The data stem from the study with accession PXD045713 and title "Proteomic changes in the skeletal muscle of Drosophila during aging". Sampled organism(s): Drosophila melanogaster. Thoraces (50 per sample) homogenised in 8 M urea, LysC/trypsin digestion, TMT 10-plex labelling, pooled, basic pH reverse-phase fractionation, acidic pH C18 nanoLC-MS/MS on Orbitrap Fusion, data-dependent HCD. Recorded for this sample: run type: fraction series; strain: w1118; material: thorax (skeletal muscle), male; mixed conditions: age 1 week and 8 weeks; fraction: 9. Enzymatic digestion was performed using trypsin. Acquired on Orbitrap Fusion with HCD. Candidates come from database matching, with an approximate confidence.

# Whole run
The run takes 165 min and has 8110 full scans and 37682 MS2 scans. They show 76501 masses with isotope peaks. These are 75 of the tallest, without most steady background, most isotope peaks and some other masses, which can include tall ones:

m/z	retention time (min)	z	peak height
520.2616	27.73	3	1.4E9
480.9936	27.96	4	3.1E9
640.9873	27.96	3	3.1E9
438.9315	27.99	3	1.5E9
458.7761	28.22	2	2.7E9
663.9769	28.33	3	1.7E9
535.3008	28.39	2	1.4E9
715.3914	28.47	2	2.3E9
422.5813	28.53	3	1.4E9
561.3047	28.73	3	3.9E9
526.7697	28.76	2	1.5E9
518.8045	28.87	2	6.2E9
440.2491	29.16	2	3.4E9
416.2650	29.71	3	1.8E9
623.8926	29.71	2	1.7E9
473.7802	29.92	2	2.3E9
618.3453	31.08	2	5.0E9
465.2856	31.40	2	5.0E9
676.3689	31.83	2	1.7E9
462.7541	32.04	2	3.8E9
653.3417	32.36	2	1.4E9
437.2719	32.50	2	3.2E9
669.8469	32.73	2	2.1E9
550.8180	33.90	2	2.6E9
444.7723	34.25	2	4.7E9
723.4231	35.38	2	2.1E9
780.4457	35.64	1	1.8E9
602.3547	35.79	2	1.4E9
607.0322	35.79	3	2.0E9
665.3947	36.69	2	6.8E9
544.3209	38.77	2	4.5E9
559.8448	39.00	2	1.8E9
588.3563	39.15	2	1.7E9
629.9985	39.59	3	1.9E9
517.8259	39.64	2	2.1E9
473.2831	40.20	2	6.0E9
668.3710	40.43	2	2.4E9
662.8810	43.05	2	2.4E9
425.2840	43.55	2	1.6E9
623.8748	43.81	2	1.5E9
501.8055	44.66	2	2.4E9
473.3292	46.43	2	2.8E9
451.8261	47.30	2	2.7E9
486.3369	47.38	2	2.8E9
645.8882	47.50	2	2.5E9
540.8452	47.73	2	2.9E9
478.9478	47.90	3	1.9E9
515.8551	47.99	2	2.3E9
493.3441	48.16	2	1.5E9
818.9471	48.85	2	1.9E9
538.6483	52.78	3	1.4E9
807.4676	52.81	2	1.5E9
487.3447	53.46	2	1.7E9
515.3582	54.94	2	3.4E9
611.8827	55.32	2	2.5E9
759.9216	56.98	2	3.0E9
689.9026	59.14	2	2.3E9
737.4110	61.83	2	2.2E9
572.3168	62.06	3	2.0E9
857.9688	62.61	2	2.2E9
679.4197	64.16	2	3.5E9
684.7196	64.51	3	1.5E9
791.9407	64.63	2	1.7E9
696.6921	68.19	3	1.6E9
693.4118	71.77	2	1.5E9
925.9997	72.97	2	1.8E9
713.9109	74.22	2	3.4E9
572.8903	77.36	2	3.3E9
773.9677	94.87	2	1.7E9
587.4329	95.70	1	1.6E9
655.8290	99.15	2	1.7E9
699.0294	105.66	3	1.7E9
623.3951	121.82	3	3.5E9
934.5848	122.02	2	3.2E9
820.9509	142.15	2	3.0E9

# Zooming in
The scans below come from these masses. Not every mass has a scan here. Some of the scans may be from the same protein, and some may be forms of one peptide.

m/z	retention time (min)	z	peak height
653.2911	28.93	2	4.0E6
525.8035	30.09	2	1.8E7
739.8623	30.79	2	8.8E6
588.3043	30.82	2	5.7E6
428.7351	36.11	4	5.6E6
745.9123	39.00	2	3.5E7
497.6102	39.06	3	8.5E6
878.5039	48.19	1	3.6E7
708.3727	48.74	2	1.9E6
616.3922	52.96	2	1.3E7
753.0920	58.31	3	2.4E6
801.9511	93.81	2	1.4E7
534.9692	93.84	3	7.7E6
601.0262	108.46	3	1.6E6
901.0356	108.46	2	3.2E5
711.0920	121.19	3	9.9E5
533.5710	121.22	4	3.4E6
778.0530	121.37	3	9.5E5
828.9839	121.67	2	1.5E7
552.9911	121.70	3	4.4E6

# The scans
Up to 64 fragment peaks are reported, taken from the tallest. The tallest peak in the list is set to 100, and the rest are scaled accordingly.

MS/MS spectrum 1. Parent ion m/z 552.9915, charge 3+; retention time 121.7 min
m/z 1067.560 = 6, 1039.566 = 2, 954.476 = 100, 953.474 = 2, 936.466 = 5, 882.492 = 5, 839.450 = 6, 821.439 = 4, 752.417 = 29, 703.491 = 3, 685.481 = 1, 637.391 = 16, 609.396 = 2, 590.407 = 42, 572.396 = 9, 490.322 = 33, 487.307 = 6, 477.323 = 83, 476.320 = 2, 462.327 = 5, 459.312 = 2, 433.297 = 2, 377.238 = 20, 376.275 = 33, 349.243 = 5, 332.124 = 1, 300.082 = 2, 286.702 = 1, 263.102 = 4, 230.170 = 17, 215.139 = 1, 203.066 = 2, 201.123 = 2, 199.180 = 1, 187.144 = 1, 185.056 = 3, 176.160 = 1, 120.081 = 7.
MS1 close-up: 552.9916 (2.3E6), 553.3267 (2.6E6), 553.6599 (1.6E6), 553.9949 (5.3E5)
Candidate peptides:
#1 [TMT6plex]-FIFDSDILTK[TMT6plex] [very strong, 99%]
Source protein: Nicotinamide-nucleotide adenylyltransferase (Nmnat, Q9VC03)
Ion assignments:
m/z 1067.560 = 6 (b7), 1039.566 = 2 (a7), 954.476 = 100 (b6), 953.474 = 2 (unknown), 936.466 = 5 (b6-18), 882.492 = 5 (unknown), 839.450 = 6 (b5), 821.439 = 4 (b5-18), 752.417 = 29 (b4), 703.491 = 3 (y4), 685.481 = 1 (y4-18), 637.391 = 16 (b3), 609.396 = 2 (a3), 590.407 = 42 (y3), 572.396 = 9 (y3-18), 490.322 = 33 (b2), 487.307 = 6 (unknown), 477.323 = 83 (y2), 476.320 = 2 (unknown), 462.327 = 5 (a2), 459.312 = 2 (y2-18), 433.297 = 2 (unknown), 377.238 = 20 (b1), 376.275 = 33 (y1), 349.243 = 5 (a1), 332.124 = 1 (unknown), 300.082 = 2 (unknown), 286.702 = 1 (y3-18^2+), 263.102 = 4 (internal FD), 230.170 = 17 (tag ion), 215.139 = 1 (internal LT), 203.066 = 2 (internal DS), 201.123 = 2 (unknown), 199.180 = 1 (unknown), 187.144 = 1 (internal LT-28), 185.056 = 3 (internal DS-18), 176.160 = 1 (unknown), 120.081 = 7 (immonium F).

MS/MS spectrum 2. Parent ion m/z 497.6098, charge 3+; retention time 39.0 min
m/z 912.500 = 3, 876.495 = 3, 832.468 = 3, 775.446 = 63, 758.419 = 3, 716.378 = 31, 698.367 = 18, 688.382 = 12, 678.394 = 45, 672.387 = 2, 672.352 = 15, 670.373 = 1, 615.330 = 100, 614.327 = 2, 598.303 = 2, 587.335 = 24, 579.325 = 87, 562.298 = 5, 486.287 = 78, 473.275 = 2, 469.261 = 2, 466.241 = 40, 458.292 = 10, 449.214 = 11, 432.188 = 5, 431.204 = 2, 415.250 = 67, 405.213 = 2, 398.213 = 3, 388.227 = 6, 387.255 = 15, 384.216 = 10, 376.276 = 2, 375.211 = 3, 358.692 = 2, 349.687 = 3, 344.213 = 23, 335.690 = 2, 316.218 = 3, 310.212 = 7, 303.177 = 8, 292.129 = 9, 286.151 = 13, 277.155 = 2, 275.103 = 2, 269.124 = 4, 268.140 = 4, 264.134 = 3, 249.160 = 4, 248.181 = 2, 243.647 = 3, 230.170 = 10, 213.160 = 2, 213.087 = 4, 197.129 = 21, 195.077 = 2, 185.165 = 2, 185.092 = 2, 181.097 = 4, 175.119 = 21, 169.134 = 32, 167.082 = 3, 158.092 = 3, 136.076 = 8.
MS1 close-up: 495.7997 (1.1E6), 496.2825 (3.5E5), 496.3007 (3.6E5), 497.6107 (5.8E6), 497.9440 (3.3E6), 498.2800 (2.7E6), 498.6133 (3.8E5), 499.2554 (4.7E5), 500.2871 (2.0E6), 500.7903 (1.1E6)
Candidate peptides:
#1 [TMT6plex]-NAAETPVIYQR [very strong, 99%]
Source protein: GH01974p (Nepl15, Q95U74)
Ion assignments:
m/z 912.500 = 3 (b7), 876.495 = 3 (y7), 832.468 = 3 (unknown), 775.446 = 63 (y6), 758.419 = 3 (y6-17), 716.378 = 31 (b5), 698.367 = 18 (b5-18), 688.382 = 12 (a5), 678.394 = 45 (y5), 672.387 = 2 (unknown), 672.352 = 15 (unknown), 670.373 = 1 (unknown), 615.330 = 100 (b4), 614.327 = 2 (unknown), 598.303 = 2 (b4-17), 587.335 = 24 (a4), 579.325 = 87 (y4), 562.298 = 5 (y4-17), 486.287 = 78 (b3), 473.275 = 2 (internal PVIY), 469.261 = 2 (b3-17), 466.241 = 40 (y3), 458.292 = 10 (a3), 449.214 = 11 (y3-17), 432.188 = 5 (unknown), 431.204 = 2 (unknown), 415.250 = 67 (b2), 405.213 = 2 (internal IYQ), 398.213 = 3 (unknown), 388.227 = 6 (y6^2+), 387.255 = 15 (a2), 384.216 = 10 (unknown), 376.276 = 2 (unknown), 375.211 = 3 (unknown), 358.692 = 2 (unknown), 349.687 = 3 (unknown), 344.213 = 23 (b1), 335.690 = 2 (unknown), 316.218 = 3 (a1), 310.212 = 7 (internal PVI), 303.177 = 8 (y2), 292.129 = 9 (internal YQ), 286.151 = 13 (y2-17), 277.155 = 2 (internal IY), 275.103 = 2 (unknown), 269.124 = 4 (unknown), 268.140 = 4 (unknown), 264.134 = 3 (internal YQ-28), 249.160 = 4 (internal IY-28), 248.181 = 2 (unknown), 243.647 = 3 (unknown), 230.170 = 10 (tag ion), 213.160 = 2 (internal VI), 213.087 = 4 (unknown), 197.129 = 21 (internal PV), 195.077 = 2 (unknown), 185.165 = 2 (internal VI-28), 185.092 = 2 (unknown), 181.097 = 4 (unknown), 175.119 = 21 (y1), 169.134 = 32 (internal PV-28), 167.082 = 3 (unknown), 158.092 = 3 (y1-17), 136.076 = 8 (immonium Y).

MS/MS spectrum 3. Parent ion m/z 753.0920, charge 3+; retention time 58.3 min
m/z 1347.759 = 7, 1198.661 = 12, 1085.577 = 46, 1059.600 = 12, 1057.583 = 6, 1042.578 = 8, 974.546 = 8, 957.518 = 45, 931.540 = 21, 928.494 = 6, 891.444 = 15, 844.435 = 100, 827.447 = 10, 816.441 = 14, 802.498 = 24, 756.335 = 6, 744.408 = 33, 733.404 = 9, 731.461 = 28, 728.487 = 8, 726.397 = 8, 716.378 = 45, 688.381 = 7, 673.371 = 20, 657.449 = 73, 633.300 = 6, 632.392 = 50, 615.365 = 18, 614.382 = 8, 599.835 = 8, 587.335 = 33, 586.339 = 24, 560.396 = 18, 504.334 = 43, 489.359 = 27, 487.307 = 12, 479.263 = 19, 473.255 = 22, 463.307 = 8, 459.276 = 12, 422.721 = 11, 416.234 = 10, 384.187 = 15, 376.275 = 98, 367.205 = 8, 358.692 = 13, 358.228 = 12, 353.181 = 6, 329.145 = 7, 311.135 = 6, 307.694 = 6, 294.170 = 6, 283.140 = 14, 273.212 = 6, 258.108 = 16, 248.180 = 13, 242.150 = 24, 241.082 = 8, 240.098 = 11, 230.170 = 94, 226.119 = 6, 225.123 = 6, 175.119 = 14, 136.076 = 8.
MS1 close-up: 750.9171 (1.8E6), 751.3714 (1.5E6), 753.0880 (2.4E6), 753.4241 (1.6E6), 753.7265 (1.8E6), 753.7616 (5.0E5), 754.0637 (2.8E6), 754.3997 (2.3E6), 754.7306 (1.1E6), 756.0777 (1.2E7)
Candidate peptides:
#1 [TMT6plex]-QTQEQLQLQEAVQQK[TMT6plex] [very strong, 99%]
Source protein: Uncharacterized protein, isoform C (CG12432, M9PHU0)
Ion assignments:
m/z 1347.759 = 7 (unknown), 1198.661 = 12 (b8), 1085.577 = 46 (b7), 1059.600 = 12 (y7), 1057.583 = 6 (a7), 1042.578 = 8 (y7-17), 974.546 = 8 (unknown), 957.518 = 45 (b6), 931.540 = 21 (y6), 928.494 = 6 (unknown), 891.444 = 15 (unknown), 844.435 = 100 (b5), 827.447 = 10 (y12-17^2+), 816.441 = 14 (a5), 802.498 = 24 (y5), 756.335 = 6 (unknown), 744.408 = 33 (unknown), 733.404 = 9 (unknown), 731.461 = 28 (y4), 728.487 = 8 (unknown), 726.397 = 8 (unknown), 716.378 = 45 (b4), 688.381 = 7 (a4), 673.371 = 20 (unknown), 657.449 = 73 (unknown), 633.300 = 6 (unknown), 632.392 = 50 (y3), 615.365 = 18 (y3-17), 614.382 = 8 (y3-18), 599.835 = 8 (unknown), 587.335 = 33 (b3), 586.339 = 24 (unknown), 560.396 = 18 (unknown), 504.334 = 43 (y2), 489.359 = 27 (unknown), 487.307 = 12 (y2-17), 479.263 = 19 (unknown), 473.255 = 22 (unknown), 463.307 = 8 (unknown), 459.276 = 12 (b2), 422.721 = 11 (unknown), 416.234 = 10 (unknown), 384.187 = 15 (unknown), 376.275 = 98 (y1), 367.205 = 8 (unknown), 358.692 = 13 (unknown), 358.228 = 12 (b1), 353.181 = 6 (unknown), 329.145 = 7 (internal QEA), 311.135 = 6 (internal QEA-18), 307.694 = 6 (unknown), 294.170 = 6 (unknown), 283.140 = 14 (unknown), 273.212 = 6 (unknown), 258.108 = 16 (internal QE), 248.180 = 13 (unknown), 242.150 = 24 (internal QL), 241.082 = 8 (unknown), 240.098 = 11 (internal QE-18), 230.170 = 94 (tag ion), 226.119 = 6 (unknown), 225.123 = 6 (unknown), 175.119 = 14 (unknown), 136.076 = 8 (unknown).

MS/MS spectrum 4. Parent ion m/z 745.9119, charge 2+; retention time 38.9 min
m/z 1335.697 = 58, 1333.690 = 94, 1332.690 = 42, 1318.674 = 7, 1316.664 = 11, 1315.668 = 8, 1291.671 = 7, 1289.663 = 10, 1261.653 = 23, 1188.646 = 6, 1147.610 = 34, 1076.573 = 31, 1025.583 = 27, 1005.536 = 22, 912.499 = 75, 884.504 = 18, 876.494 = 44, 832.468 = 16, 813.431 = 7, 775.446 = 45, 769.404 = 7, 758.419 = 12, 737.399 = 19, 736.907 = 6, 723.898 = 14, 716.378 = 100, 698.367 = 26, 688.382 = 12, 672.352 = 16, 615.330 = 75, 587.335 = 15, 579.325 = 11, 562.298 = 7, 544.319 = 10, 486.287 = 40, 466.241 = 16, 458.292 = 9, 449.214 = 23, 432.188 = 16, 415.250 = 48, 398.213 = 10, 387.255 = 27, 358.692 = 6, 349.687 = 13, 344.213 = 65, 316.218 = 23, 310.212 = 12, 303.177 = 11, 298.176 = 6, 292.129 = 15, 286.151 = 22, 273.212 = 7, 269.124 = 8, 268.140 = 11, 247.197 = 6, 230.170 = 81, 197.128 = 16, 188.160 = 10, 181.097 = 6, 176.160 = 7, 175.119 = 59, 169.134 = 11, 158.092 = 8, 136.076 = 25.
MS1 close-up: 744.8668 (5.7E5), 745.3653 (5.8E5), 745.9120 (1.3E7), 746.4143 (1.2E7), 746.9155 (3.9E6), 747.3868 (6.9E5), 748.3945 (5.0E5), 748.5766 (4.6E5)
The same neutral mass as scan 2, in a different charge state and at about the same time. Shared peaks include scan 2's b5, b7, y1, y2, y3, y4, y6 and y7.
Candidate peptides:
#1 [TMT6plex]-NAAETPVIYQR [very strong, 99%]
Source protein: GH01974p (Nepl15, Q95U74)
Ion assignments:
m/z 1335.697 = 58 (unknown), 1333.690 = 94 (unknown), 1332.690 = 42 (unknown), 1318.674 = 7 (unknown), 1316.664 = 11 (unknown), 1315.668 = 8 (unknown), 1291.671 = 7 (unknown), 1289.663 = 10 (unknown), 1261.653 = 23 (unknown), 1188.646 = 6 (b9), 1147.610 = 34 (y10), 1076.573 = 31 (y9), 1025.583 = 27 (b8), 1005.536 = 22 (y8), 912.499 = 75 (b7), 884.504 = 18 (a7), 876.494 = 44 (y7), 832.468 = 16 (unknown), 813.431 = 7 (b6), 775.446 = 45 (y6), 769.404 = 7 (unknown), 758.419 = 12 (y6-17), 737.399 = 19 (p-17^2+), 736.907 = 6 (p-18^2+), 723.898 = 14 (unknown), 716.378 = 100 (b5), 698.367 = 26 (b5-18), 688.382 = 12 (a5), 672.352 = 16 (unknown), 615.330 = 75 (b4), 587.335 = 15 (a4), 579.325 = 11 (y4), 562.298 = 7 (y4-17), 544.319 = 10 (unknown), 486.287 = 40 (b3), 466.241 = 16 (y3), 458.292 = 9 (a3), 449.214 = 23 (y3-17), 432.188 = 16 (unknown), 415.250 = 48 (b2), 398.213 = 10 (unknown), 387.255 = 27 (a2), 358.692 = 6 (unknown), 349.687 = 13 (unknown), 344.213 = 65 (b1), 316.218 = 23 (a1), 310.212 = 12 (internal PVI), 303.177 = 11 (y2), 298.176 = 6 (internal TPV), 292.129 = 15 (internal YQ), 286.151 = 22 (y2-17), 273.212 = 7 (unknown), 269.124 = 8 (unknown), 268.140 = 11 (unknown), 247.197 = 6 (unknown), 230.170 = 81 (tag ion), 197.128 = 16 (internal PV), 188.160 = 10 (unknown), 181.097 = 6 (unknown), 176.160 = 7 (unknown), 175.119 = 59 (y1), 169.134 = 11 (internal PV-28), 158.092 = 8 (y1-17), 136.076 = 25 (immonium Y).

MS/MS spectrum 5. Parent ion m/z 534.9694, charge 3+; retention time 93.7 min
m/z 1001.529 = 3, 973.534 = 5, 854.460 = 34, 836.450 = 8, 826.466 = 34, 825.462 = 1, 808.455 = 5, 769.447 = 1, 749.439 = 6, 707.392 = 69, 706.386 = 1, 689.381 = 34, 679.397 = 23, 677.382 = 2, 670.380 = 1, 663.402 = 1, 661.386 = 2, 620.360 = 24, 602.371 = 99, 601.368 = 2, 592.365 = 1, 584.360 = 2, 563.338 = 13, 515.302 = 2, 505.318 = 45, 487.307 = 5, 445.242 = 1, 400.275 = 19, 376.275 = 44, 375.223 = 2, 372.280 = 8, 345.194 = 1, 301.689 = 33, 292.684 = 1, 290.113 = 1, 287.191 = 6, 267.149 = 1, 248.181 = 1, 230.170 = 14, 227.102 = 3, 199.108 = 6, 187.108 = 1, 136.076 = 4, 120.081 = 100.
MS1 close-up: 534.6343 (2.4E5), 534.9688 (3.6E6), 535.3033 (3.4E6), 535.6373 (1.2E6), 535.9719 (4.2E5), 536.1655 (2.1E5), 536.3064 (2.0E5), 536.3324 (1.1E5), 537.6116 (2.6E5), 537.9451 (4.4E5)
Candidate peptides:
#1 [TMT6plex]-GIYGSFFPEK[TMT6plex] [very strong, 99%]
Source protein: Epoxide hydrolase (Jheh3, A0A023SGM0)
Ion assignments:
m/z 1001.529 = 3 (b7), 973.534 = 5 (a7), 854.460 = 34 (b6), 836.450 = 8 (b6-18), 826.466 = 34 (a6), 825.462 = 1 (unknown), 808.455 = 5 (unknown), 769.447 = 1 (unknown), 749.439 = 6 (y4), 707.392 = 69 (b5), 706.386 = 1 (unknown), 689.381 = 34 (b5-18), 679.397 = 23 (a5), 677.382 = 2 (unknown), 670.380 = 1 (unknown), 663.402 = 1 (unknown), 661.386 = 2 (unknown), 620.360 = 24 (b4), 602.371 = 99 (y3), 601.368 = 2 (unknown), 592.365 = 1 (a4), 584.360 = 2 (y3-18), 563.338 = 13 (b3), 515.302 = 2 (unknown), 505.318 = 45 (y2), 487.307 = 5 (y2-18), 445.242 = 1 (unknown), 400.275 = 19 (b2), 376.275 = 44 (y1), 375.223 = 2 (y4^2+), 372.280 = 8 (a2), 345.194 = 1 (unknown), 301.689 = 33 (y3^2+), 292.684 = 1 (y3-18^2+), 290.113 = 1 (unknown), 287.191 = 6 (b1), 267.149 = 1 (unknown), 248.181 = 1 (unknown), 230.170 = 14 (tag ion), 227.102 = 3 (internal PE), 199.108 = 6 (internal PE-28), 187.108 = 1 (unknown), 136.076 = 4 (immonium Y), 120.081 = 100 (immonium F).

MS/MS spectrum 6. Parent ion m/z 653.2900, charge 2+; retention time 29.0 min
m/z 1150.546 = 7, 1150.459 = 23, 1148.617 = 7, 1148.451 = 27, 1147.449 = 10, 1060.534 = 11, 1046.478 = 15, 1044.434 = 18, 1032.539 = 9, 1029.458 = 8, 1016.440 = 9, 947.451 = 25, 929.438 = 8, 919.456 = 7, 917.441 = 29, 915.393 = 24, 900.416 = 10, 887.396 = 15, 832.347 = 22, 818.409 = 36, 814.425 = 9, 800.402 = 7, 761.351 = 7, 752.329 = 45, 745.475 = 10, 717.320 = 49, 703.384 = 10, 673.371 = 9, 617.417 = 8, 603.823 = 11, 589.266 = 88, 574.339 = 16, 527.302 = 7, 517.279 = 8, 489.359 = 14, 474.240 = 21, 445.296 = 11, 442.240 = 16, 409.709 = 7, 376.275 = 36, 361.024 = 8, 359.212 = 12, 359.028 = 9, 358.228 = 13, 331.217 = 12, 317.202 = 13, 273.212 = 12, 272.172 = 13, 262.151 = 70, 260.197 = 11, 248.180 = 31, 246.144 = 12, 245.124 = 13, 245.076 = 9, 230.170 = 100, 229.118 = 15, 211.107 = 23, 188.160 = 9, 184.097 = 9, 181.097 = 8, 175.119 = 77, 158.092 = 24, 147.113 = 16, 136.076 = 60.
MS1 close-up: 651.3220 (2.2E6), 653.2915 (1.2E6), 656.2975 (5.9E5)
Candidate peptides:
#1 [TMT6plex]-EDDYYESR [strong, 90%]
Source protein: Chascon, isoform D (chas, X2JE77)
Ion assignments:
m/z 1150.546 = 7 (unknown), 1150.459 = 23 (unknown), 1148.617 = 7 (unknown), 1148.451 = 27 (unknown), 1147.449 = 10 (unknown), 1060.534 = 11 (unknown), 1046.478 = 15 (unknown), 1044.434 = 18 (b6), 1032.539 = 9 (unknown), 1029.458 = 8 (unknown), 1016.440 = 9 (a6), 947.451 = 25 (unknown), 929.438 = 8 (unknown), 919.456 = 7 (unknown), 917.441 = 29 (unknown), 915.393 = 24 (b5), 900.416 = 10 (unknown), 887.396 = 15 (a5), 832.347 = 22 (y6), 818.409 = 36 (unknown), 814.425 = 9 (unknown), 800.402 = 7 (unknown), 761.351 = 7 (unknown), 752.329 = 45 (b4), 745.475 = 10 (unknown), 717.320 = 49 (y5), 703.384 = 10 (unknown), 673.371 = 9 (unknown), 617.417 = 8 (unknown), 603.823 = 11 (unknown), 589.266 = 88 (b3), 574.339 = 16 (unknown), 527.302 = 7 (unknown), 517.279 = 8 (unknown), 489.359 = 14 (unknown), 474.240 = 21 (b2), 445.296 = 11 (unknown), 442.240 = 16 (unknown), 409.709 = 7 (unknown), 376.275 = 36 (unknown), 361.024 = 8 (unknown), 359.212 = 12 (b1), 359.028 = 9 (unknown), 358.228 = 13 (unknown), 331.217 = 12 (a1), 317.202 = 13 (unknown), 273.212 = 12 (unknown), 272.172 = 13 (unknown), 262.151 = 70 (y2), 260.197 = 11 (unknown), 248.180 = 31 (unknown), 246.144 = 12 (unknown), 245.124 = 13 (y2-17), 245.076 = 9 (unknown), 230.170 = 100 (tag ion), 229.118 = 15 (unknown), 211.107 = 23 (unknown), 188.160 = 9 (unknown), 184.097 = 9 (unknown), 181.097 = 8 (unknown), 175.119 = 77 (y1), 158.092 = 24 (y1-17), 147.113 = 16 (unknown), 136.076 = 60 (immonium Y).

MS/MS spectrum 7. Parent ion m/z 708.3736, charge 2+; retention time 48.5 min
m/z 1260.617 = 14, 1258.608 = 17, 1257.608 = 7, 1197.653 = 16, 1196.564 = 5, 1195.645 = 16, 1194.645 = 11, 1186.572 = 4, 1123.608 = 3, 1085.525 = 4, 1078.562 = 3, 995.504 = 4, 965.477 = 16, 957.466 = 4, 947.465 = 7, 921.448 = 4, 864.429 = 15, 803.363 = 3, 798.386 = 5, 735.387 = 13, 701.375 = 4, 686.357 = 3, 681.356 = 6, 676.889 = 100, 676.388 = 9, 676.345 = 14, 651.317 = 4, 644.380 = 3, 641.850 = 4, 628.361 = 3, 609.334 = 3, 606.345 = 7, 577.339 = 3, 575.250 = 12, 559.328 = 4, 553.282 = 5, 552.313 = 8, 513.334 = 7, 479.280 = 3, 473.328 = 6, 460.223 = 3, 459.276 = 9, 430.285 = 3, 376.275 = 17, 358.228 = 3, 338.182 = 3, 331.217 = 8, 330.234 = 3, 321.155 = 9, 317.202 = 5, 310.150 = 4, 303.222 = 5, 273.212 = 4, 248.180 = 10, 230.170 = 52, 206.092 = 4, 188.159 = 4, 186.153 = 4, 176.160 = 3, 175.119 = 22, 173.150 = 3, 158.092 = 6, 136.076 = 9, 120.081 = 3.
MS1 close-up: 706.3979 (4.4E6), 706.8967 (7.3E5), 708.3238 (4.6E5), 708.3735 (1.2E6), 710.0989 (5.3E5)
Candidate peptides:
#1 [TMT6plex]-TQFEETIYR [very strong, 99%]
Source protein: Paired amphipathic helix protein Sin3a (Sin3A, A0A0B4K765)
Ion assignments:
m/z 1260.617 = 14 (unknown), 1258.608 = 17 (unknown), 1257.608 = 7 (unknown), 1197.653 = 16 (unknown), 1196.564 = 5 (unknown), 1195.645 = 16 (unknown), 1194.645 = 11 (unknown), 1186.572 = 4 (unknown), 1123.608 = 3 (unknown), 1085.525 = 4 (y8), 1078.562 = 3 (b7), 995.504 = 4 (unknown), 965.477 = 16 (b6), 957.466 = 4 (y7), 947.465 = 7 (b6-18), 921.448 = 4 (unknown), 864.429 = 15 (b5), 803.363 = 3 (unknown), 798.386 = 5 (unknown), 735.387 = 13 (b4), 701.375 = 4 (unknown), 686.357 = 3 (unknown), 681.356 = 6 (y5), 676.889 = 100 (unknown), 676.388 = 9 (unknown), 676.345 = 14 (unknown), 651.317 = 4 (unknown), 644.380 = 3 (unknown), 641.850 = 4 (unknown), 628.361 = 3 (unknown), 609.334 = 3 (unknown), 606.345 = 7 (b3), 577.339 = 3 (unknown), 575.250 = 12 (unknown), 559.328 = 4 (unknown), 553.282 = 5 (unknown), 552.313 = 8 (y4), 513.334 = 7 (unknown), 479.280 = 3 (unknown), 473.328 = 6 (unknown), 460.223 = 3 (unknown), 459.276 = 9 (b2), 430.285 = 3 (unknown), 376.275 = 17 (unknown), 358.228 = 3 (unknown), 338.182 = 3 (y2), 331.217 = 8 (b1), 330.234 = 3 (unknown), 321.155 = 9 (y2-17), 317.202 = 5 (unknown), 310.150 = 4 (unknown), 303.222 = 5 (a1), 273.212 = 4 (unknown), 248.180 = 10 (unknown), 230.170 = 52 (tag ion), 206.092 = 4 (unknown), 188.159 = 4 (unknown), 186.153 = 4 (unknown), 176.160 = 3 (unknown), 175.119 = 22 (y1), 173.150 = 3 (unknown), 158.092 = 6 (y1-17), 136.076 = 9 (immonium Y), 120.081 = 3 (immonium F).

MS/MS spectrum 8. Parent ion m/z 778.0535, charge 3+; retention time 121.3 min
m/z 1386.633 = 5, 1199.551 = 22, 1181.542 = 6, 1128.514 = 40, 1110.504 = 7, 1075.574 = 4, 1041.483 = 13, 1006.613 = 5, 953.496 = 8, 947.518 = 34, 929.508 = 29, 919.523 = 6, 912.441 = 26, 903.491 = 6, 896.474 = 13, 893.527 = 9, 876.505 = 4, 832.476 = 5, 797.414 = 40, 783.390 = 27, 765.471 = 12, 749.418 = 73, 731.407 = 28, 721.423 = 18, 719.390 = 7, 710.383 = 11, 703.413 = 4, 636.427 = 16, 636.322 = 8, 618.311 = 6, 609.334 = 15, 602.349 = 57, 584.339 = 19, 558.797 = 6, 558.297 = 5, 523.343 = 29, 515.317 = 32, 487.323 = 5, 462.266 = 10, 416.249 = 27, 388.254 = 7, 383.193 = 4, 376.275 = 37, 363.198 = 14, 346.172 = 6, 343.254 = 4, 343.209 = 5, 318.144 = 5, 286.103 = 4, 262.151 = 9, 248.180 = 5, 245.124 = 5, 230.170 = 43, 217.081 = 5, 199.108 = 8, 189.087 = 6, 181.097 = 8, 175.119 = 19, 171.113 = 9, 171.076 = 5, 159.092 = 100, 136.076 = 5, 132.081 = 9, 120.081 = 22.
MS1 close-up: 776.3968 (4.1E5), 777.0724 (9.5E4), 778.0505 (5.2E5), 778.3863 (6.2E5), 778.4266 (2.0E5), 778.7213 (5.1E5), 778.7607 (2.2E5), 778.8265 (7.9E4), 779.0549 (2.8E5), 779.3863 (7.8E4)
Candidate peptides:
#1 [TMT6plex]-WVSFPTWASEDSTFVTSR [very strong, 99%]
Source protein: Paired amphipathic helix protein Sin3a (Sin3A, A0A0B4K765)
Ion assignments:
m/z 1386.633 = 5 (unknown), 1199.551 = 22 (y11), 1181.542 = 6 (y11-18), 1128.514 = 40 (y10), 1110.504 = 7 (y10-18), 1075.574 = 4 (unknown), 1041.483 = 13 (y9), 1006.613 = 5 (unknown), 953.496 = 8 (unknown), 947.518 = 34 (b6), 929.508 = 29 (b6-18), 919.523 = 6 (a6), 912.441 = 26 (y8), 903.491 = 6 (unknown), 896.474 = 13 (unknown), 893.527 = 9 (unknown), 876.505 = 4 (unknown), 832.476 = 5 (unknown), 797.414 = 40 (y7), 783.390 = 27 (unknown), 765.471 = 12 (unknown), 749.418 = 73 (b4), 731.407 = 28 (b4-18), 721.423 = 18 (a4), 719.390 = 7 (unknown), 710.383 = 11 (y6), 703.413 = 4 (unknown), 636.427 = 16 (unknown), 636.322 = 8 (unknown), 618.311 = 6 (unknown), 609.334 = 15 (y5), 602.349 = 57 (b3), 584.339 = 19 (b3-18), 558.797 = 6 (unknown), 558.297 = 5 (unknown), 523.343 = 29 (unknown), 515.317 = 32 (b2), 487.323 = 5 (a2), 462.266 = 10 (y4), 416.249 = 27 (b1), 388.254 = 7 (a1), 383.193 = 4 (unknown), 376.275 = 37 (unknown), 363.198 = 14 (y3), 346.172 = 6 (y3-17), 343.254 = 4 (unknown), 343.209 = 5 (unknown), 318.144 = 5 (unknown), 286.103 = 4 (unknown), 262.151 = 9 (y2), 248.180 = 5 (unknown), 245.124 = 5 (y2-17), 230.170 = 43 (tag ion), 217.081 = 5 (internal SE), 199.108 = 8 (internal PT), 189.087 = 6 (internal ST), 181.097 = 8 (internal PT-18), 175.119 = 19 (y1), 171.113 = 9 (internal PT-28), 171.076 = 5 (internal ST-18), 159.092 = 100 (immonium W), 136.076 = 5 (unknown), 132.081 = 9 (unknown), 120.081 = 22 (immonium F).

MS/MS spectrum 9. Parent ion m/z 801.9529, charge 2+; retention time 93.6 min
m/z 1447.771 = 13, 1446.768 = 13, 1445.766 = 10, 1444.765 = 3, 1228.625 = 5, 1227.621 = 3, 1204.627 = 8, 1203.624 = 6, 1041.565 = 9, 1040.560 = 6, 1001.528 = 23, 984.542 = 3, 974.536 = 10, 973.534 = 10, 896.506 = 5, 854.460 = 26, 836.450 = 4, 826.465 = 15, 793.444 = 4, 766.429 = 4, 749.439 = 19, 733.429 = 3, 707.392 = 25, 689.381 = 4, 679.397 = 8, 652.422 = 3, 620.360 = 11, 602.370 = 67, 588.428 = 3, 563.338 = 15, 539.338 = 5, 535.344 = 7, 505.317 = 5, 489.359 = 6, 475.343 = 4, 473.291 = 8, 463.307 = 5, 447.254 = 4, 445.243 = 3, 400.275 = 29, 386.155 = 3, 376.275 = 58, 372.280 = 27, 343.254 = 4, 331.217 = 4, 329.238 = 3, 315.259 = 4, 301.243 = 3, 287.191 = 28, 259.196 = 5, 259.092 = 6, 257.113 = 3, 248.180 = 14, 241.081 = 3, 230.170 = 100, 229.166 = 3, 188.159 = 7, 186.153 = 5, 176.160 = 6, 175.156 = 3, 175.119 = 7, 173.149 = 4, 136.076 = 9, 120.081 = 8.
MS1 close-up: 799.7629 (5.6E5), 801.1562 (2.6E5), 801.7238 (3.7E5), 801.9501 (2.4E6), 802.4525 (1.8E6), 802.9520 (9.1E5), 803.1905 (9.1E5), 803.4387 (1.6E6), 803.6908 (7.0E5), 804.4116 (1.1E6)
Same neutral mass as scan 5, at another charge and at about the same time. Shared peaks include scan 5's b4, b5, b6, b7, y1, y2, y3 and y4.
Candidate peptides:
#1 [TMT6plex]-GIYGSFFPEK[TMT6plex] [very strong, 99%]
Source protein: Epoxide hydrolase (Jheh3, A0A023SGM0)
Ion assignments:
m/z 1447.771 = 13 (unknown), 1446.768 = 13 (unknown), 1445.766 = 10 (unknown), 1444.765 = 3 (unknown), 1228.625 = 5 (unknown), 1227.621 = 3 (b9), 1204.627 = 8 (y8 iso1), 1203.624 = 6 (y8), 1041.565 = 9 (unknown), 1040.560 = 6 (y7), 1001.528 = 23 (b7), 984.542 = 3 (unknown), 974.536 = 10 (a7 iso1), 973.534 = 10 (a7), 896.506 = 5 (y5), 854.460 = 26 (b6), 836.450 = 4 (b6-18), 826.465 = 15 (a6), 793.444 = 4 (unknown), 766.429 = 4 (unknown), 749.439 = 19 (y4), 733.429 = 3 (unknown), 707.392 = 25 (b5), 689.381 = 4 (b5-18), 679.397 = 8 (a5), 652.422 = 3 (unknown), 620.360 = 11 (b4), 602.370 = 67 (y3), 588.428 = 3 (unknown), 563.338 = 15 (b3), 539.338 = 5 (unknown), 535.344 = 7 (a3), 505.317 = 5 (y2), 489.359 = 6 (unknown), 475.343 = 4 (unknown), 473.291 = 8 (unknown), 463.307 = 5 (unknown), 447.254 = 4 (unknown), 445.243 = 3 (unknown), 400.275 = 29 (b2), 386.155 = 3 (unknown), 376.275 = 58 (y1), 372.280 = 27 (a2), 343.254 = 4 (unknown), 331.217 = 4 (unknown), 329.238 = 3 (unknown), 315.259 = 4 (unknown), 301.243 = 3 (unknown), 287.191 = 28 (b1), 259.196 = 5 (a1), 259.092 = 6 (unknown), 257.113 = 3 (unknown), 248.180 = 14 (unknown), 241.081 = 3 (unknown), 230.170 = 100 (tag ion), 229.166 = 3 (unknown), 188.159 = 7 (unknown), 186.153 = 5 (unknown), 176.160 = 6 (unknown), 175.156 = 3 (unknown), 175.119 = 7 (unknown), 173.149 = 4 (unknown), 136.076 = 9 (immonium Y), 120.081 = 8 (immonium F).

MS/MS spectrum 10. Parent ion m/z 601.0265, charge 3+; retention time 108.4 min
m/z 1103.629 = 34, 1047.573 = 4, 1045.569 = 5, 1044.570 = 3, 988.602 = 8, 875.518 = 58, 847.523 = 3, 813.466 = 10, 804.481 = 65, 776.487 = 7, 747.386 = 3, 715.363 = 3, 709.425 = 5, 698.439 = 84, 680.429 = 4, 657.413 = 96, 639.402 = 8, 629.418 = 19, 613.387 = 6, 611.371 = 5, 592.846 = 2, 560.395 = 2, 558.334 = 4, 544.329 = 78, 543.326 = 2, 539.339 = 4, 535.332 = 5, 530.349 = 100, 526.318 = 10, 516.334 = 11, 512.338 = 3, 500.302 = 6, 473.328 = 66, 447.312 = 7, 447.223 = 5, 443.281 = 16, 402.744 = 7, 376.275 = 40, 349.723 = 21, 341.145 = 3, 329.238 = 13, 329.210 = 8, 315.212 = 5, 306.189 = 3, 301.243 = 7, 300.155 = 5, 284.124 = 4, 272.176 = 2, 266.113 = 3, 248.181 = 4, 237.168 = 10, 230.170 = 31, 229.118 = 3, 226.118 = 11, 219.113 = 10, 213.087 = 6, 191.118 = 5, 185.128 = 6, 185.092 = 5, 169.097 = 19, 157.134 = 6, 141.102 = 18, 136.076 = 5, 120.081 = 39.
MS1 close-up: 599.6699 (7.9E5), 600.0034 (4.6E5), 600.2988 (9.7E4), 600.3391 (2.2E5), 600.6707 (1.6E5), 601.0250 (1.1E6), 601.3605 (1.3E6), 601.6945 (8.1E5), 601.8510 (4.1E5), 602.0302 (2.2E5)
Candidate peptides:
#1 [TMT6plex]-VNTIFALDPAGPK[TMT6plex] [very strong, 99%]
Source protein: AT29263p (B9A0N1)
Ion assignments:
m/z 1103.629 = 34 (b8), 1047.573 = 4 (unknown), 1045.569 = 5 (unknown), 1044.570 = 3 (unknown), 988.602 = 8 (b7), 875.518 = 58 (b6), 847.523 = 3 (a6), 813.466 = 10 (y6), 804.481 = 65 (b5), 776.487 = 7 (a5), 747.386 = 3 (unknown), 715.363 = 3 (unknown), 709.425 = 5 (unknown), 698.439 = 84 (y5), 680.429 = 4 (unknown), 657.413 = 96 (b4), 639.402 = 8 (b4-18), 629.418 = 19 (a4), 613.387 = 6 (unknown), 611.371 = 5 (unknown), 592.846 = 2 (unknown), 560.395 = 2 (unknown), 558.334 = 4 (unknown), 544.329 = 78 (b3), 543.326 = 2 (unknown), 539.339 = 4 (unknown), 535.332 = 5 (unknown), 530.349 = 100 (y3), 526.318 = 10 (b3-18), 516.334 = 11 (a3), 512.338 = 3 (y3-18), 500.302 = 6 (unknown), 473.328 = 66 (y2), 447.312 = 7 (unknown), 447.223 = 5 (internal FALD), 443.281 = 16 (b2), 402.744 = 7 (unknown), 376.275 = 40 (y1), 349.723 = 21 (y5^2+), 341.145 = 3 (internal DPAG), 329.238 = 13 (b1), 329.210 = 8 (unknown), 315.212 = 5 (unknown), 306.189 = 3 (unknown), 301.243 = 7 (a1), 300.155 = 5 (internal ALD), 284.124 = 4 (internal DPA), 272.176 = 2 (unknown), 266.113 = 3 (unknown), 248.181 = 4 (unknown), 237.168 = 10 (y2^2+), 230.170 = 31 (tag ion), 229.118 = 3 (internal LD), 226.118 = 11 (internal PAG), 219.113 = 10 (internal FA), 213.087 = 6 (internal DP), 191.118 = 5 (internal FA-28), 185.128 = 6 (internal AL), 185.092 = 5 (internal DP-28), 169.097 = 19 (internal PA), 157.134 = 6 (internal AL-28), 141.102 = 18 (internal PA-28), 136.076 = 5 (unknown), 120.081 = 39 (immonium F).

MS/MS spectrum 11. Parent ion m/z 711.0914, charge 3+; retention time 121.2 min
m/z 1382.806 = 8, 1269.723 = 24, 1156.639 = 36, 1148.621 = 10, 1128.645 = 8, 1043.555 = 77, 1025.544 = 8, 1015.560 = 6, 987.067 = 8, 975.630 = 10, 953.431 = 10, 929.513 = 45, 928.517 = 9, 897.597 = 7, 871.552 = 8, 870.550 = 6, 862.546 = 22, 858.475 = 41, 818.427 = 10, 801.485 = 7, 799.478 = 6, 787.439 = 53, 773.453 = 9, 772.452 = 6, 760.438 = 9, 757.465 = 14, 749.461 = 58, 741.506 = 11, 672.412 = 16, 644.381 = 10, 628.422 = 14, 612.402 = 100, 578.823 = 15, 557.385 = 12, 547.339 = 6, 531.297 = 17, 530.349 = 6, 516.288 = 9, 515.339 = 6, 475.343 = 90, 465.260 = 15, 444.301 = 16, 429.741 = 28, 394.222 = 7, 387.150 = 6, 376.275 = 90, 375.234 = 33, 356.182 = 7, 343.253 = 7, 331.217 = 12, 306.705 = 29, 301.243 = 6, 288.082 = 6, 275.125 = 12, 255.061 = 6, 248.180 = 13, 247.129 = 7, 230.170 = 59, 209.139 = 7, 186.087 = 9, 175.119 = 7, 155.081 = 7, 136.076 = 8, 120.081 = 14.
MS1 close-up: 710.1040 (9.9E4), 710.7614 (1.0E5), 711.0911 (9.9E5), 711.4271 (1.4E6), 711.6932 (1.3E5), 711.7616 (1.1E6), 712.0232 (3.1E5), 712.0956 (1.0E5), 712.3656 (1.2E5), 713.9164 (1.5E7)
Candidate peptides:
#1 [TMT6plex]-TILDDAANLLIHHVK[TMT6plex] [very strong, 99%]
Source protein: Paired amphipathic helix protein Sin3a (Sin3A, A0A0B4K765)
Ion assignments:
m/z 1382.806 = 8 (b11), 1269.723 = 24 (b10), 1156.639 = 36 (b9), 1148.621 = 10 (unknown), 1128.645 = 8 (a9), 1043.555 = 77 (b8), 1025.544 = 8 (b8-18), 1015.560 = 6 (a8), 987.067 = 8 (unknown), 975.630 = 10 (y6), 953.431 = 10 (unknown), 929.513 = 45 (b7), 928.517 = 9 (unknown), 897.597 = 7 (unknown), 871.552 = 8 (unknown), 870.550 = 6 (unknown), 862.546 = 22 (y5), 858.475 = 41 (b6), 818.427 = 10 (unknown), 801.485 = 7 (unknown), 799.478 = 6 (unknown), 787.439 = 53 (b5), 773.453 = 9 (unknown), 772.452 = 6 (unknown), 760.438 = 9 (b12^2+), 757.465 = 14 (unknown), 749.461 = 58 (y4), 741.506 = 11 (unknown), 672.412 = 16 (b4), 644.381 = 10 (unknown), 628.422 = 14 (unknown), 612.402 = 100 (y3), 578.823 = 15 (unknown), 557.385 = 12 (b3), 547.339 = 6 (unknown), 531.297 = 17 (unknown), 530.349 = 6 (unknown), 516.288 = 9 (unknown), 515.339 = 6 (unknown), 475.343 = 90 (y2), 465.260 = 15 (unknown), 444.301 = 16 (b2), 429.741 = 28 (unknown), 394.222 = 7 (unknown), 387.150 = 6 (unknown), 376.275 = 90 (y1), 375.234 = 33 (y4^2+), 356.182 = 7 (unknown), 343.253 = 7 (unknown), 331.217 = 12 (b1), 306.705 = 29 (y3^2+), 301.243 = 6 (unknown), 288.082 = 6 (unknown), 275.125 = 12 (internal HH), 255.061 = 6 (unknown), 248.180 = 13 (unknown), 247.129 = 7 (internal HH-28), 230.170 = 59 (tag ion), 209.139 = 7 (unknown), 186.087 = 9 (internal AN), 175.119 = 7 (unknown), 155.081 = 7 (unknown), 136.076 = 8 (unknown), 120.081 = 14 (unknown).

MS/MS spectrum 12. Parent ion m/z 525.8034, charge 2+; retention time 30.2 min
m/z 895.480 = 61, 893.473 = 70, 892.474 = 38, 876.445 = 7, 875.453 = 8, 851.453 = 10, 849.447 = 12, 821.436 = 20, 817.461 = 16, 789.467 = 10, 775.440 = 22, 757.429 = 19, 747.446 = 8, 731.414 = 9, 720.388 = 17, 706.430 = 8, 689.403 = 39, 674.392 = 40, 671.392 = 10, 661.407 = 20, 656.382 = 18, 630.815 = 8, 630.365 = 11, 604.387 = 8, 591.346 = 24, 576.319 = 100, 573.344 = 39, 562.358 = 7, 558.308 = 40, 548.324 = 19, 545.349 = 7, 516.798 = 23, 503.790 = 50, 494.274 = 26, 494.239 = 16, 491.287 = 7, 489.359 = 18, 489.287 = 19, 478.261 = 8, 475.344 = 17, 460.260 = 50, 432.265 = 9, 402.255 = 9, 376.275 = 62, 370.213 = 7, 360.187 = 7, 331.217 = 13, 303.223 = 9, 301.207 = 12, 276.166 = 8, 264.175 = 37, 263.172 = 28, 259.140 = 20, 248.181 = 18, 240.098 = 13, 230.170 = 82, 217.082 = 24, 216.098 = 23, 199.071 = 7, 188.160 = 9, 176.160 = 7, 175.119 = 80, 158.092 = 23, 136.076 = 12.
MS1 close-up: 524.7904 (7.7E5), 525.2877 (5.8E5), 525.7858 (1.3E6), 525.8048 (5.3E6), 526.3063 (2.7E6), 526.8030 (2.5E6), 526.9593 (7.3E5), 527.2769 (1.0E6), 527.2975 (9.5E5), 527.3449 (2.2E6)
Candidate peptides:
#1 [TMT6plex]-TELTTTR [very strong, 99%]
Source protein: Chascon, isoform D (chas, X2JE77)
Ion assignments:
m/z 895.480 = 61 (unknown), 893.473 = 70 (unknown), 892.474 = 38 (unknown), 876.445 = 7 (unknown), 875.453 = 8 (unknown), 851.453 = 10 (unknown), 849.447 = 12 (unknown), 821.436 = 20 (unknown), 817.461 = 16 (unknown), 789.467 = 10 (unknown), 775.440 = 22 (b5), 757.429 = 19 (b5-18), 747.446 = 8 (a5), 731.414 = 9 (unknown), 720.388 = 17 (y6), 706.430 = 8 (unknown), 689.403 = 39 (unknown), 674.392 = 40 (b4), 671.392 = 10 (unknown), 661.407 = 20 (unknown), 656.382 = 18 (b4-18), 630.815 = 8 (unknown), 630.365 = 11 (unknown), 604.387 = 8 (unknown), 591.346 = 24 (y5), 576.319 = 100 (unknown), 573.344 = 39 (b3), 562.358 = 7 (unknown), 558.308 = 40 (unknown), 548.324 = 19 (unknown), 545.349 = 7 (a3), 516.798 = 23 (p-18^2+), 503.790 = 50 (unknown), 494.274 = 26 (unknown), 494.239 = 16 (unknown), 491.287 = 7 (unknown), 489.359 = 18 (unknown), 489.287 = 19 (unknown), 478.261 = 8 (y4), 475.344 = 17 (unknown), 460.260 = 50 (b2), 432.265 = 9 (a2), 402.255 = 9 (unknown), 376.275 = 62 (unknown), 370.213 = 7 (unknown), 360.187 = 7 (y3-17), 331.217 = 13 (b1), 303.223 = 9 (a1), 301.207 = 12 (unknown), 276.166 = 8 (y2), 264.175 = 37 (unknown), 263.172 = 28 (unknown), 259.140 = 20 (y2-17), 248.181 = 18 (unknown), 240.098 = 13 (unknown), 230.170 = 82 (tag ion), 217.082 = 24 (unknown), 216.098 = 23 (unknown), 199.071 = 7 (unknown), 188.160 = 9 (unknown), 176.160 = 7 (unknown), 175.119 = 80 (y1), 158.092 = 23 (y1-17), 136.076 = 12 (unknown).

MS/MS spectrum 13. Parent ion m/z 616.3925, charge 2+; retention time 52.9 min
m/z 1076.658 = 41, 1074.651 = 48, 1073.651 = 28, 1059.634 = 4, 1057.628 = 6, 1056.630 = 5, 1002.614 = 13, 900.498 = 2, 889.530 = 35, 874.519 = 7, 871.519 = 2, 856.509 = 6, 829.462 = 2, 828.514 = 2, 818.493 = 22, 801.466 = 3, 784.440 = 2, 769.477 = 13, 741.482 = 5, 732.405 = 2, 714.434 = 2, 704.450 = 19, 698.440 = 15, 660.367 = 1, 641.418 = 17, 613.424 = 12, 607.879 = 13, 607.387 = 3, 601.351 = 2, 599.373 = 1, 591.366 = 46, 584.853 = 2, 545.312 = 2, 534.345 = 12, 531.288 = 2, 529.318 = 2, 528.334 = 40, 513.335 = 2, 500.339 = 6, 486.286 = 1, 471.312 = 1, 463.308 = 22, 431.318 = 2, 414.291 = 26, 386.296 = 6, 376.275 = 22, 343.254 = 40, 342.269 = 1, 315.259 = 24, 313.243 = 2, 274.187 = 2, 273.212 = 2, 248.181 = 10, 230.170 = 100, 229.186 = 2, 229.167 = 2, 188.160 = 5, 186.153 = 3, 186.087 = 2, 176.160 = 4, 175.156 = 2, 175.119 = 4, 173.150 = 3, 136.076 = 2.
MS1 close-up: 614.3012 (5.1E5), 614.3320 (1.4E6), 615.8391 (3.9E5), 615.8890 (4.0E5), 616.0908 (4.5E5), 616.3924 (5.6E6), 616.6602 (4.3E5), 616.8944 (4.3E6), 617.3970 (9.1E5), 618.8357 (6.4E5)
Candidate peptides:
#1 [TMT6plex]-LANLGASK[TMT6plex] [very strong, 99%]
Source protein: Uncharacterized protein, isoform C (CG12432, M9PHU0)
Ion assignments:
m/z 1076.658 = 41 (unknown), 1074.651 = 48 (unknown), 1073.651 = 28 (unknown), 1059.634 = 4 (unknown), 1057.628 = 6 (unknown), 1056.630 = 5 (unknown), 1002.614 = 13 (unknown), 900.498 = 2 (unknown), 889.530 = 35 (y7), 874.519 = 7 (unknown), 871.519 = 2 (y7-18), 856.509 = 6 (b7), 829.462 = 2 (unknown), 828.514 = 2 (a7), 818.493 = 22 (y6), 801.466 = 3 (y6-17), 784.440 = 2 (unknown), 769.477 = 13 (b6), 741.482 = 5 (a6), 732.405 = 2 (unknown), 714.434 = 2 (unknown), 704.450 = 19 (y5), 698.440 = 15 (b5), 660.367 = 1 (unknown), 641.418 = 17 (b4), 613.424 = 12 (a4), 607.879 = 13 (p-17^2+), 607.387 = 3 (p-18^2+), 601.351 = 2 (unknown), 599.373 = 1 (unknown), 591.366 = 46 (y4), 584.853 = 2 (unknown), 545.312 = 2 (unknown), 534.345 = 12 (y3), 531.288 = 2 (unknown), 529.318 = 2 (unknown), 528.334 = 40 (b3), 513.335 = 2 (unknown), 500.339 = 6 (a3), 486.286 = 1 (unknown), 471.312 = 1 (unknown), 463.308 = 22 (y2), 431.318 = 2 (unknown), 414.291 = 26 (b2), 386.296 = 6 (a2), 376.275 = 22 (y1), 343.254 = 40 (b1), 342.269 = 1 (unknown), 315.259 = 24 (a1), 313.243 = 2 (unknown), 274.187 = 2 (unknown), 273.212 = 2 (unknown), 248.181 = 10 (unknown), 230.170 = 100 (tag ion), 229.186 = 2 (unknown), 229.167 = 2 (unknown), 188.160 = 5 (unknown), 186.153 = 3 (unknown), 186.087 = 2 (internal AN), 176.160 = 4 (unknown), 175.156 = 2 (unknown), 175.119 = 4 (unknown), 173.150 = 3 (unknown), 136.076 = 2 (unknown).

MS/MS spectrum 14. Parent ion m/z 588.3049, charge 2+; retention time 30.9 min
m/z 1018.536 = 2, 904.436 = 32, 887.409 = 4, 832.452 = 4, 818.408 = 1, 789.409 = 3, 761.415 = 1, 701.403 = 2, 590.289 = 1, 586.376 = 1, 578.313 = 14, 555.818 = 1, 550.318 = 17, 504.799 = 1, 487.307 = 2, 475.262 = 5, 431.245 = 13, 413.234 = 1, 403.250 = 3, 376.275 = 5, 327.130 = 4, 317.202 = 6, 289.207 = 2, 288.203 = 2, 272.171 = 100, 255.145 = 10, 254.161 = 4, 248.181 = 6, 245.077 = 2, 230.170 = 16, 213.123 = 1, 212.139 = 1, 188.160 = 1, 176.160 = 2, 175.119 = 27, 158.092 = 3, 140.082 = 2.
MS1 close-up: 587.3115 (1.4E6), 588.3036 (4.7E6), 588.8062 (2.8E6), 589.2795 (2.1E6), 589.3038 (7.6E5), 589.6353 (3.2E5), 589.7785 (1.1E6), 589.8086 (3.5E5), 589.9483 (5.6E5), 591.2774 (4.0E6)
Candidate peptides:
#1 [TMT6plex]-SNFPNDPR [strong, 90%]
Source protein: Spondin-1 (Dmel\CG17739, Q7K3Y9)
Ion assignments:
m/z 1018.536 = 2 (unknown), 904.436 = 32 (b6), 887.409 = 4 (b6-17), 832.452 = 4 (unknown), 818.408 = 1 (unknown), 789.409 = 3 (b5), 761.415 = 1 (a5), 701.403 = 2 (unknown), 590.289 = 1 (unknown), 586.376 = 1 (unknown), 578.313 = 14 (b3), 555.818 = 1 (unknown), 550.318 = 17 (a3), 504.799 = 1 (unknown), 487.307 = 2 (unknown), 475.262 = 5 (unknown), 431.245 = 13 (b2), 413.234 = 1 (b2-18), 403.250 = 3 (a2), 376.275 = 5 (unknown), 327.130 = 4 (internal PND), 317.202 = 6 (b1), 289.207 = 2 (a1), 288.203 = 2 (unknown), 272.171 = 100 (y2), 255.145 = 10 (y2-17), 254.161 = 4 (y2-18), 248.181 = 6 (unknown), 245.077 = 2 (unknown), 230.170 = 16 (tag ion), 213.123 = 1 (unknown), 212.139 = 1 (unknown), 188.160 = 1 (unknown), 176.160 = 2 (unknown), 175.119 = 27 (y1), 158.092 = 3 (y1-17), 140.082 = 2 (unknown).
Looks chimeric with: [TMT6plex]-SVAVDSNVR/2 at m/z 588.33, with 475.26 -> y4, 487.31 -> b3, 586.38 -> b4, 590.29 -> y5, 701.40 -> b5

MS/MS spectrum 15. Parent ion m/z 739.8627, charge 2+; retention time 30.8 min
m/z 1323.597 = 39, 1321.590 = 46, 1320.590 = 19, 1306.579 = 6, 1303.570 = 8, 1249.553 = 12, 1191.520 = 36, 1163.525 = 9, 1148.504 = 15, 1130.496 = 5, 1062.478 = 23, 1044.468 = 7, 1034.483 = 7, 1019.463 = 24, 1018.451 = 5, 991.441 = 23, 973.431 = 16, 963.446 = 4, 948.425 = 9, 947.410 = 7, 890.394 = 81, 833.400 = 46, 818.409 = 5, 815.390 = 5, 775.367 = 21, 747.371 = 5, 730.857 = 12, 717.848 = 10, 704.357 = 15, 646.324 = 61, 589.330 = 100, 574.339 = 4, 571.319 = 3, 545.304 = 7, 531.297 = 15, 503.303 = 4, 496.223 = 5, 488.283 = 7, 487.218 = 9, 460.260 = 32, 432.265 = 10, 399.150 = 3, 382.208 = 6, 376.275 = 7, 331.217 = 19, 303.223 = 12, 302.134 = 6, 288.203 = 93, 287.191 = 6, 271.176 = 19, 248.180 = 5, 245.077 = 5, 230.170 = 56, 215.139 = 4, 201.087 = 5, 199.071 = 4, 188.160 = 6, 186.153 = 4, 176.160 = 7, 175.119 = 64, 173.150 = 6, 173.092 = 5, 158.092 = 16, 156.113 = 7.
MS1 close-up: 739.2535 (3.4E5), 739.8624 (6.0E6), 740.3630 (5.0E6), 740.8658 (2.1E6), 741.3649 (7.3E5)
Candidate peptides:
#1 [TMT6plex]-TEADEDTAELR [very strong, 99%]
Source protein: Paired amphipathic helix protein Sin3a (Sin3A, A0A0B4K765)
Ion assignments:
m/z 1323.597 = 39 (unknown), 1321.590 = 46 (unknown), 1320.590 = 19 (unknown), 1306.579 = 6 (unknown), 1303.570 = 8 (unknown), 1249.553 = 12 (unknown), 1191.520 = 36 (b9), 1163.525 = 9 (a9), 1148.504 = 15 (y10), 1130.496 = 5 (y10-18), 1062.478 = 23 (b8), 1044.468 = 7 (b8-18), 1034.483 = 7 (a8), 1019.463 = 24 (y9), 1018.451 = 5 (unknown), 991.441 = 23 (b7), 973.431 = 16 (b7-18), 963.446 = 4 (a7), 948.425 = 9 (y8), 947.410 = 7 (unknown), 890.394 = 81 (b6), 833.400 = 46 (y7), 818.409 = 5 (unknown), 815.390 = 5 (y7-18), 775.367 = 21 (b5), 747.371 = 5 (a5), 730.857 = 12 (p-18^2+), 717.848 = 10 (unknown), 704.357 = 15 (y6), 646.324 = 61 (b4), 589.330 = 100 (y5), 574.339 = 4 (unknown), 571.319 = 3 (y5-18), 545.304 = 7 (unknown), 531.297 = 15 (b3), 503.303 = 4 (a3), 496.223 = 5 (unknown), 488.283 = 7 (y4), 487.218 = 9 (unknown), 460.260 = 32 (b2), 432.265 = 10 (a2), 399.150 = 3 (unknown), 382.208 = 6 (unknown), 376.275 = 7 (unknown), 331.217 = 19 (b1), 303.223 = 12 (a1), 302.134 = 6 (internal TAE), 288.203 = 93 (y2), 287.191 = 6 (unknown), 271.176 = 19 (y2-17), 248.180 = 5 (unknown), 245.077 = 5 (internal DE), 230.170 = 56 (tag ion), 215.139 = 4 (unknown), 201.087 = 5 (internal EA), 199.071 = 4 (unknown), 188.160 = 6 (unknown), 186.153 = 4 (unknown), 176.160 = 7 (unknown), 175.119 = 64 (y1), 173.150 = 6 (unknown), 173.092 = 5 (internal TA), 158.092 = 16 (y1-17), 156.113 = 7 (unknown).

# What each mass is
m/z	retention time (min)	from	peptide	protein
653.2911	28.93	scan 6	[TMT6plex]-EDDYYESR	chas
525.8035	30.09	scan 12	[TMT6plex]-TELTTTR	chas
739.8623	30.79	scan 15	[TMT6plex]-TEADEDTAELR	Sin3A
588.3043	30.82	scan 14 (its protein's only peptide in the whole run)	[TMT6plex]-SNFPNDPR	Spondin-1 (Q7K3Y9) (rests on one peptide)
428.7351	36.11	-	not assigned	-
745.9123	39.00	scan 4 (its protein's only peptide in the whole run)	[TMT6plex]-NAAETPVIYQR	Nepl15 (rests on one peptide)
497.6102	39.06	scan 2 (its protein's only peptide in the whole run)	[TMT6plex]-NAAETPVIYQR	Nepl15 (rests on one peptide)
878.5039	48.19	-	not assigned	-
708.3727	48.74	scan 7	[TMT6plex]-TQFEETIYR	Sin3A
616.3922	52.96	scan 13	[TMT6plex]-LANLGASK[TMT6plex]	Uncharacterized protein, isoform C (M9PHU0)
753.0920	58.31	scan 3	[TMT6plex]-QTQEQLQLQEAVQQK[TMT6plex]	Uncharacterized protein, isoform C (M9PHU0)
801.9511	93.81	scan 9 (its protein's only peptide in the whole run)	[TMT6plex]-GIYGSFFPEK[TMT6plex]	Jheh3 (rests on one peptide)
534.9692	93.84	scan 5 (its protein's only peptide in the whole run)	[TMT6plex]-GIYGSFFPEK[TMT6plex]	Jheh3 (rests on one peptide)
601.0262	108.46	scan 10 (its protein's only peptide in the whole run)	[TMT6plex]-VNTIFALDPAGPK[TMT6plex]	AT29263p (B9A0N1) (rests on one peptide)
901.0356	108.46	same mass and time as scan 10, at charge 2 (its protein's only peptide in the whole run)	[TMT6plex]-VNTIFALDPAGPK[TMT6plex]	AT29263p (B9A0N1) (rests on one peptide)
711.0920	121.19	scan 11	[TMT6plex]-TILDDAANLLIHHVK[TMT6plex]	Sin3A
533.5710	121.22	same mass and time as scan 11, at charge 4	[TMT6plex]-TILDDAANLLIHHVK[TMT6plex]	Sin3A
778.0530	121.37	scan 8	[TMT6plex]-WVSFPTWASEDSTFVTSR	Sin3A
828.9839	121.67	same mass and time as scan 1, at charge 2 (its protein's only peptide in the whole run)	[TMT6plex]-FIFDSDILTK[TMT6plex]	Nmnat (rests on one peptide)
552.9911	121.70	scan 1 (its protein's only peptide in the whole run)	[TMT6plex]-FIFDSDILTK[TMT6plex]	Nmnat (rests on one peptide)

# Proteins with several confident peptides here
- Scans 3 and 13: 2 peptides of Uncharacterized protein, isoform C (CG12432, M9PHU0). These scans cover residues 914-921 and 1487-1501 of its 2263 residues.
- Scans 6 and 12: 2 peptides of Chascon, isoform D (chas, X2JE77). These scans cover residues 255-261 and 1224-1231 of its 1558 residues.
- Scans 7, 8, 11 and 15: 4 peptides of Paired amphipathic helix protein Sin3a (Sin3A, A0A0B4K765). These scans cover residues 1067-1084, 1086-1094, 1270-1284 and 1742-1752 of its 2066 residues.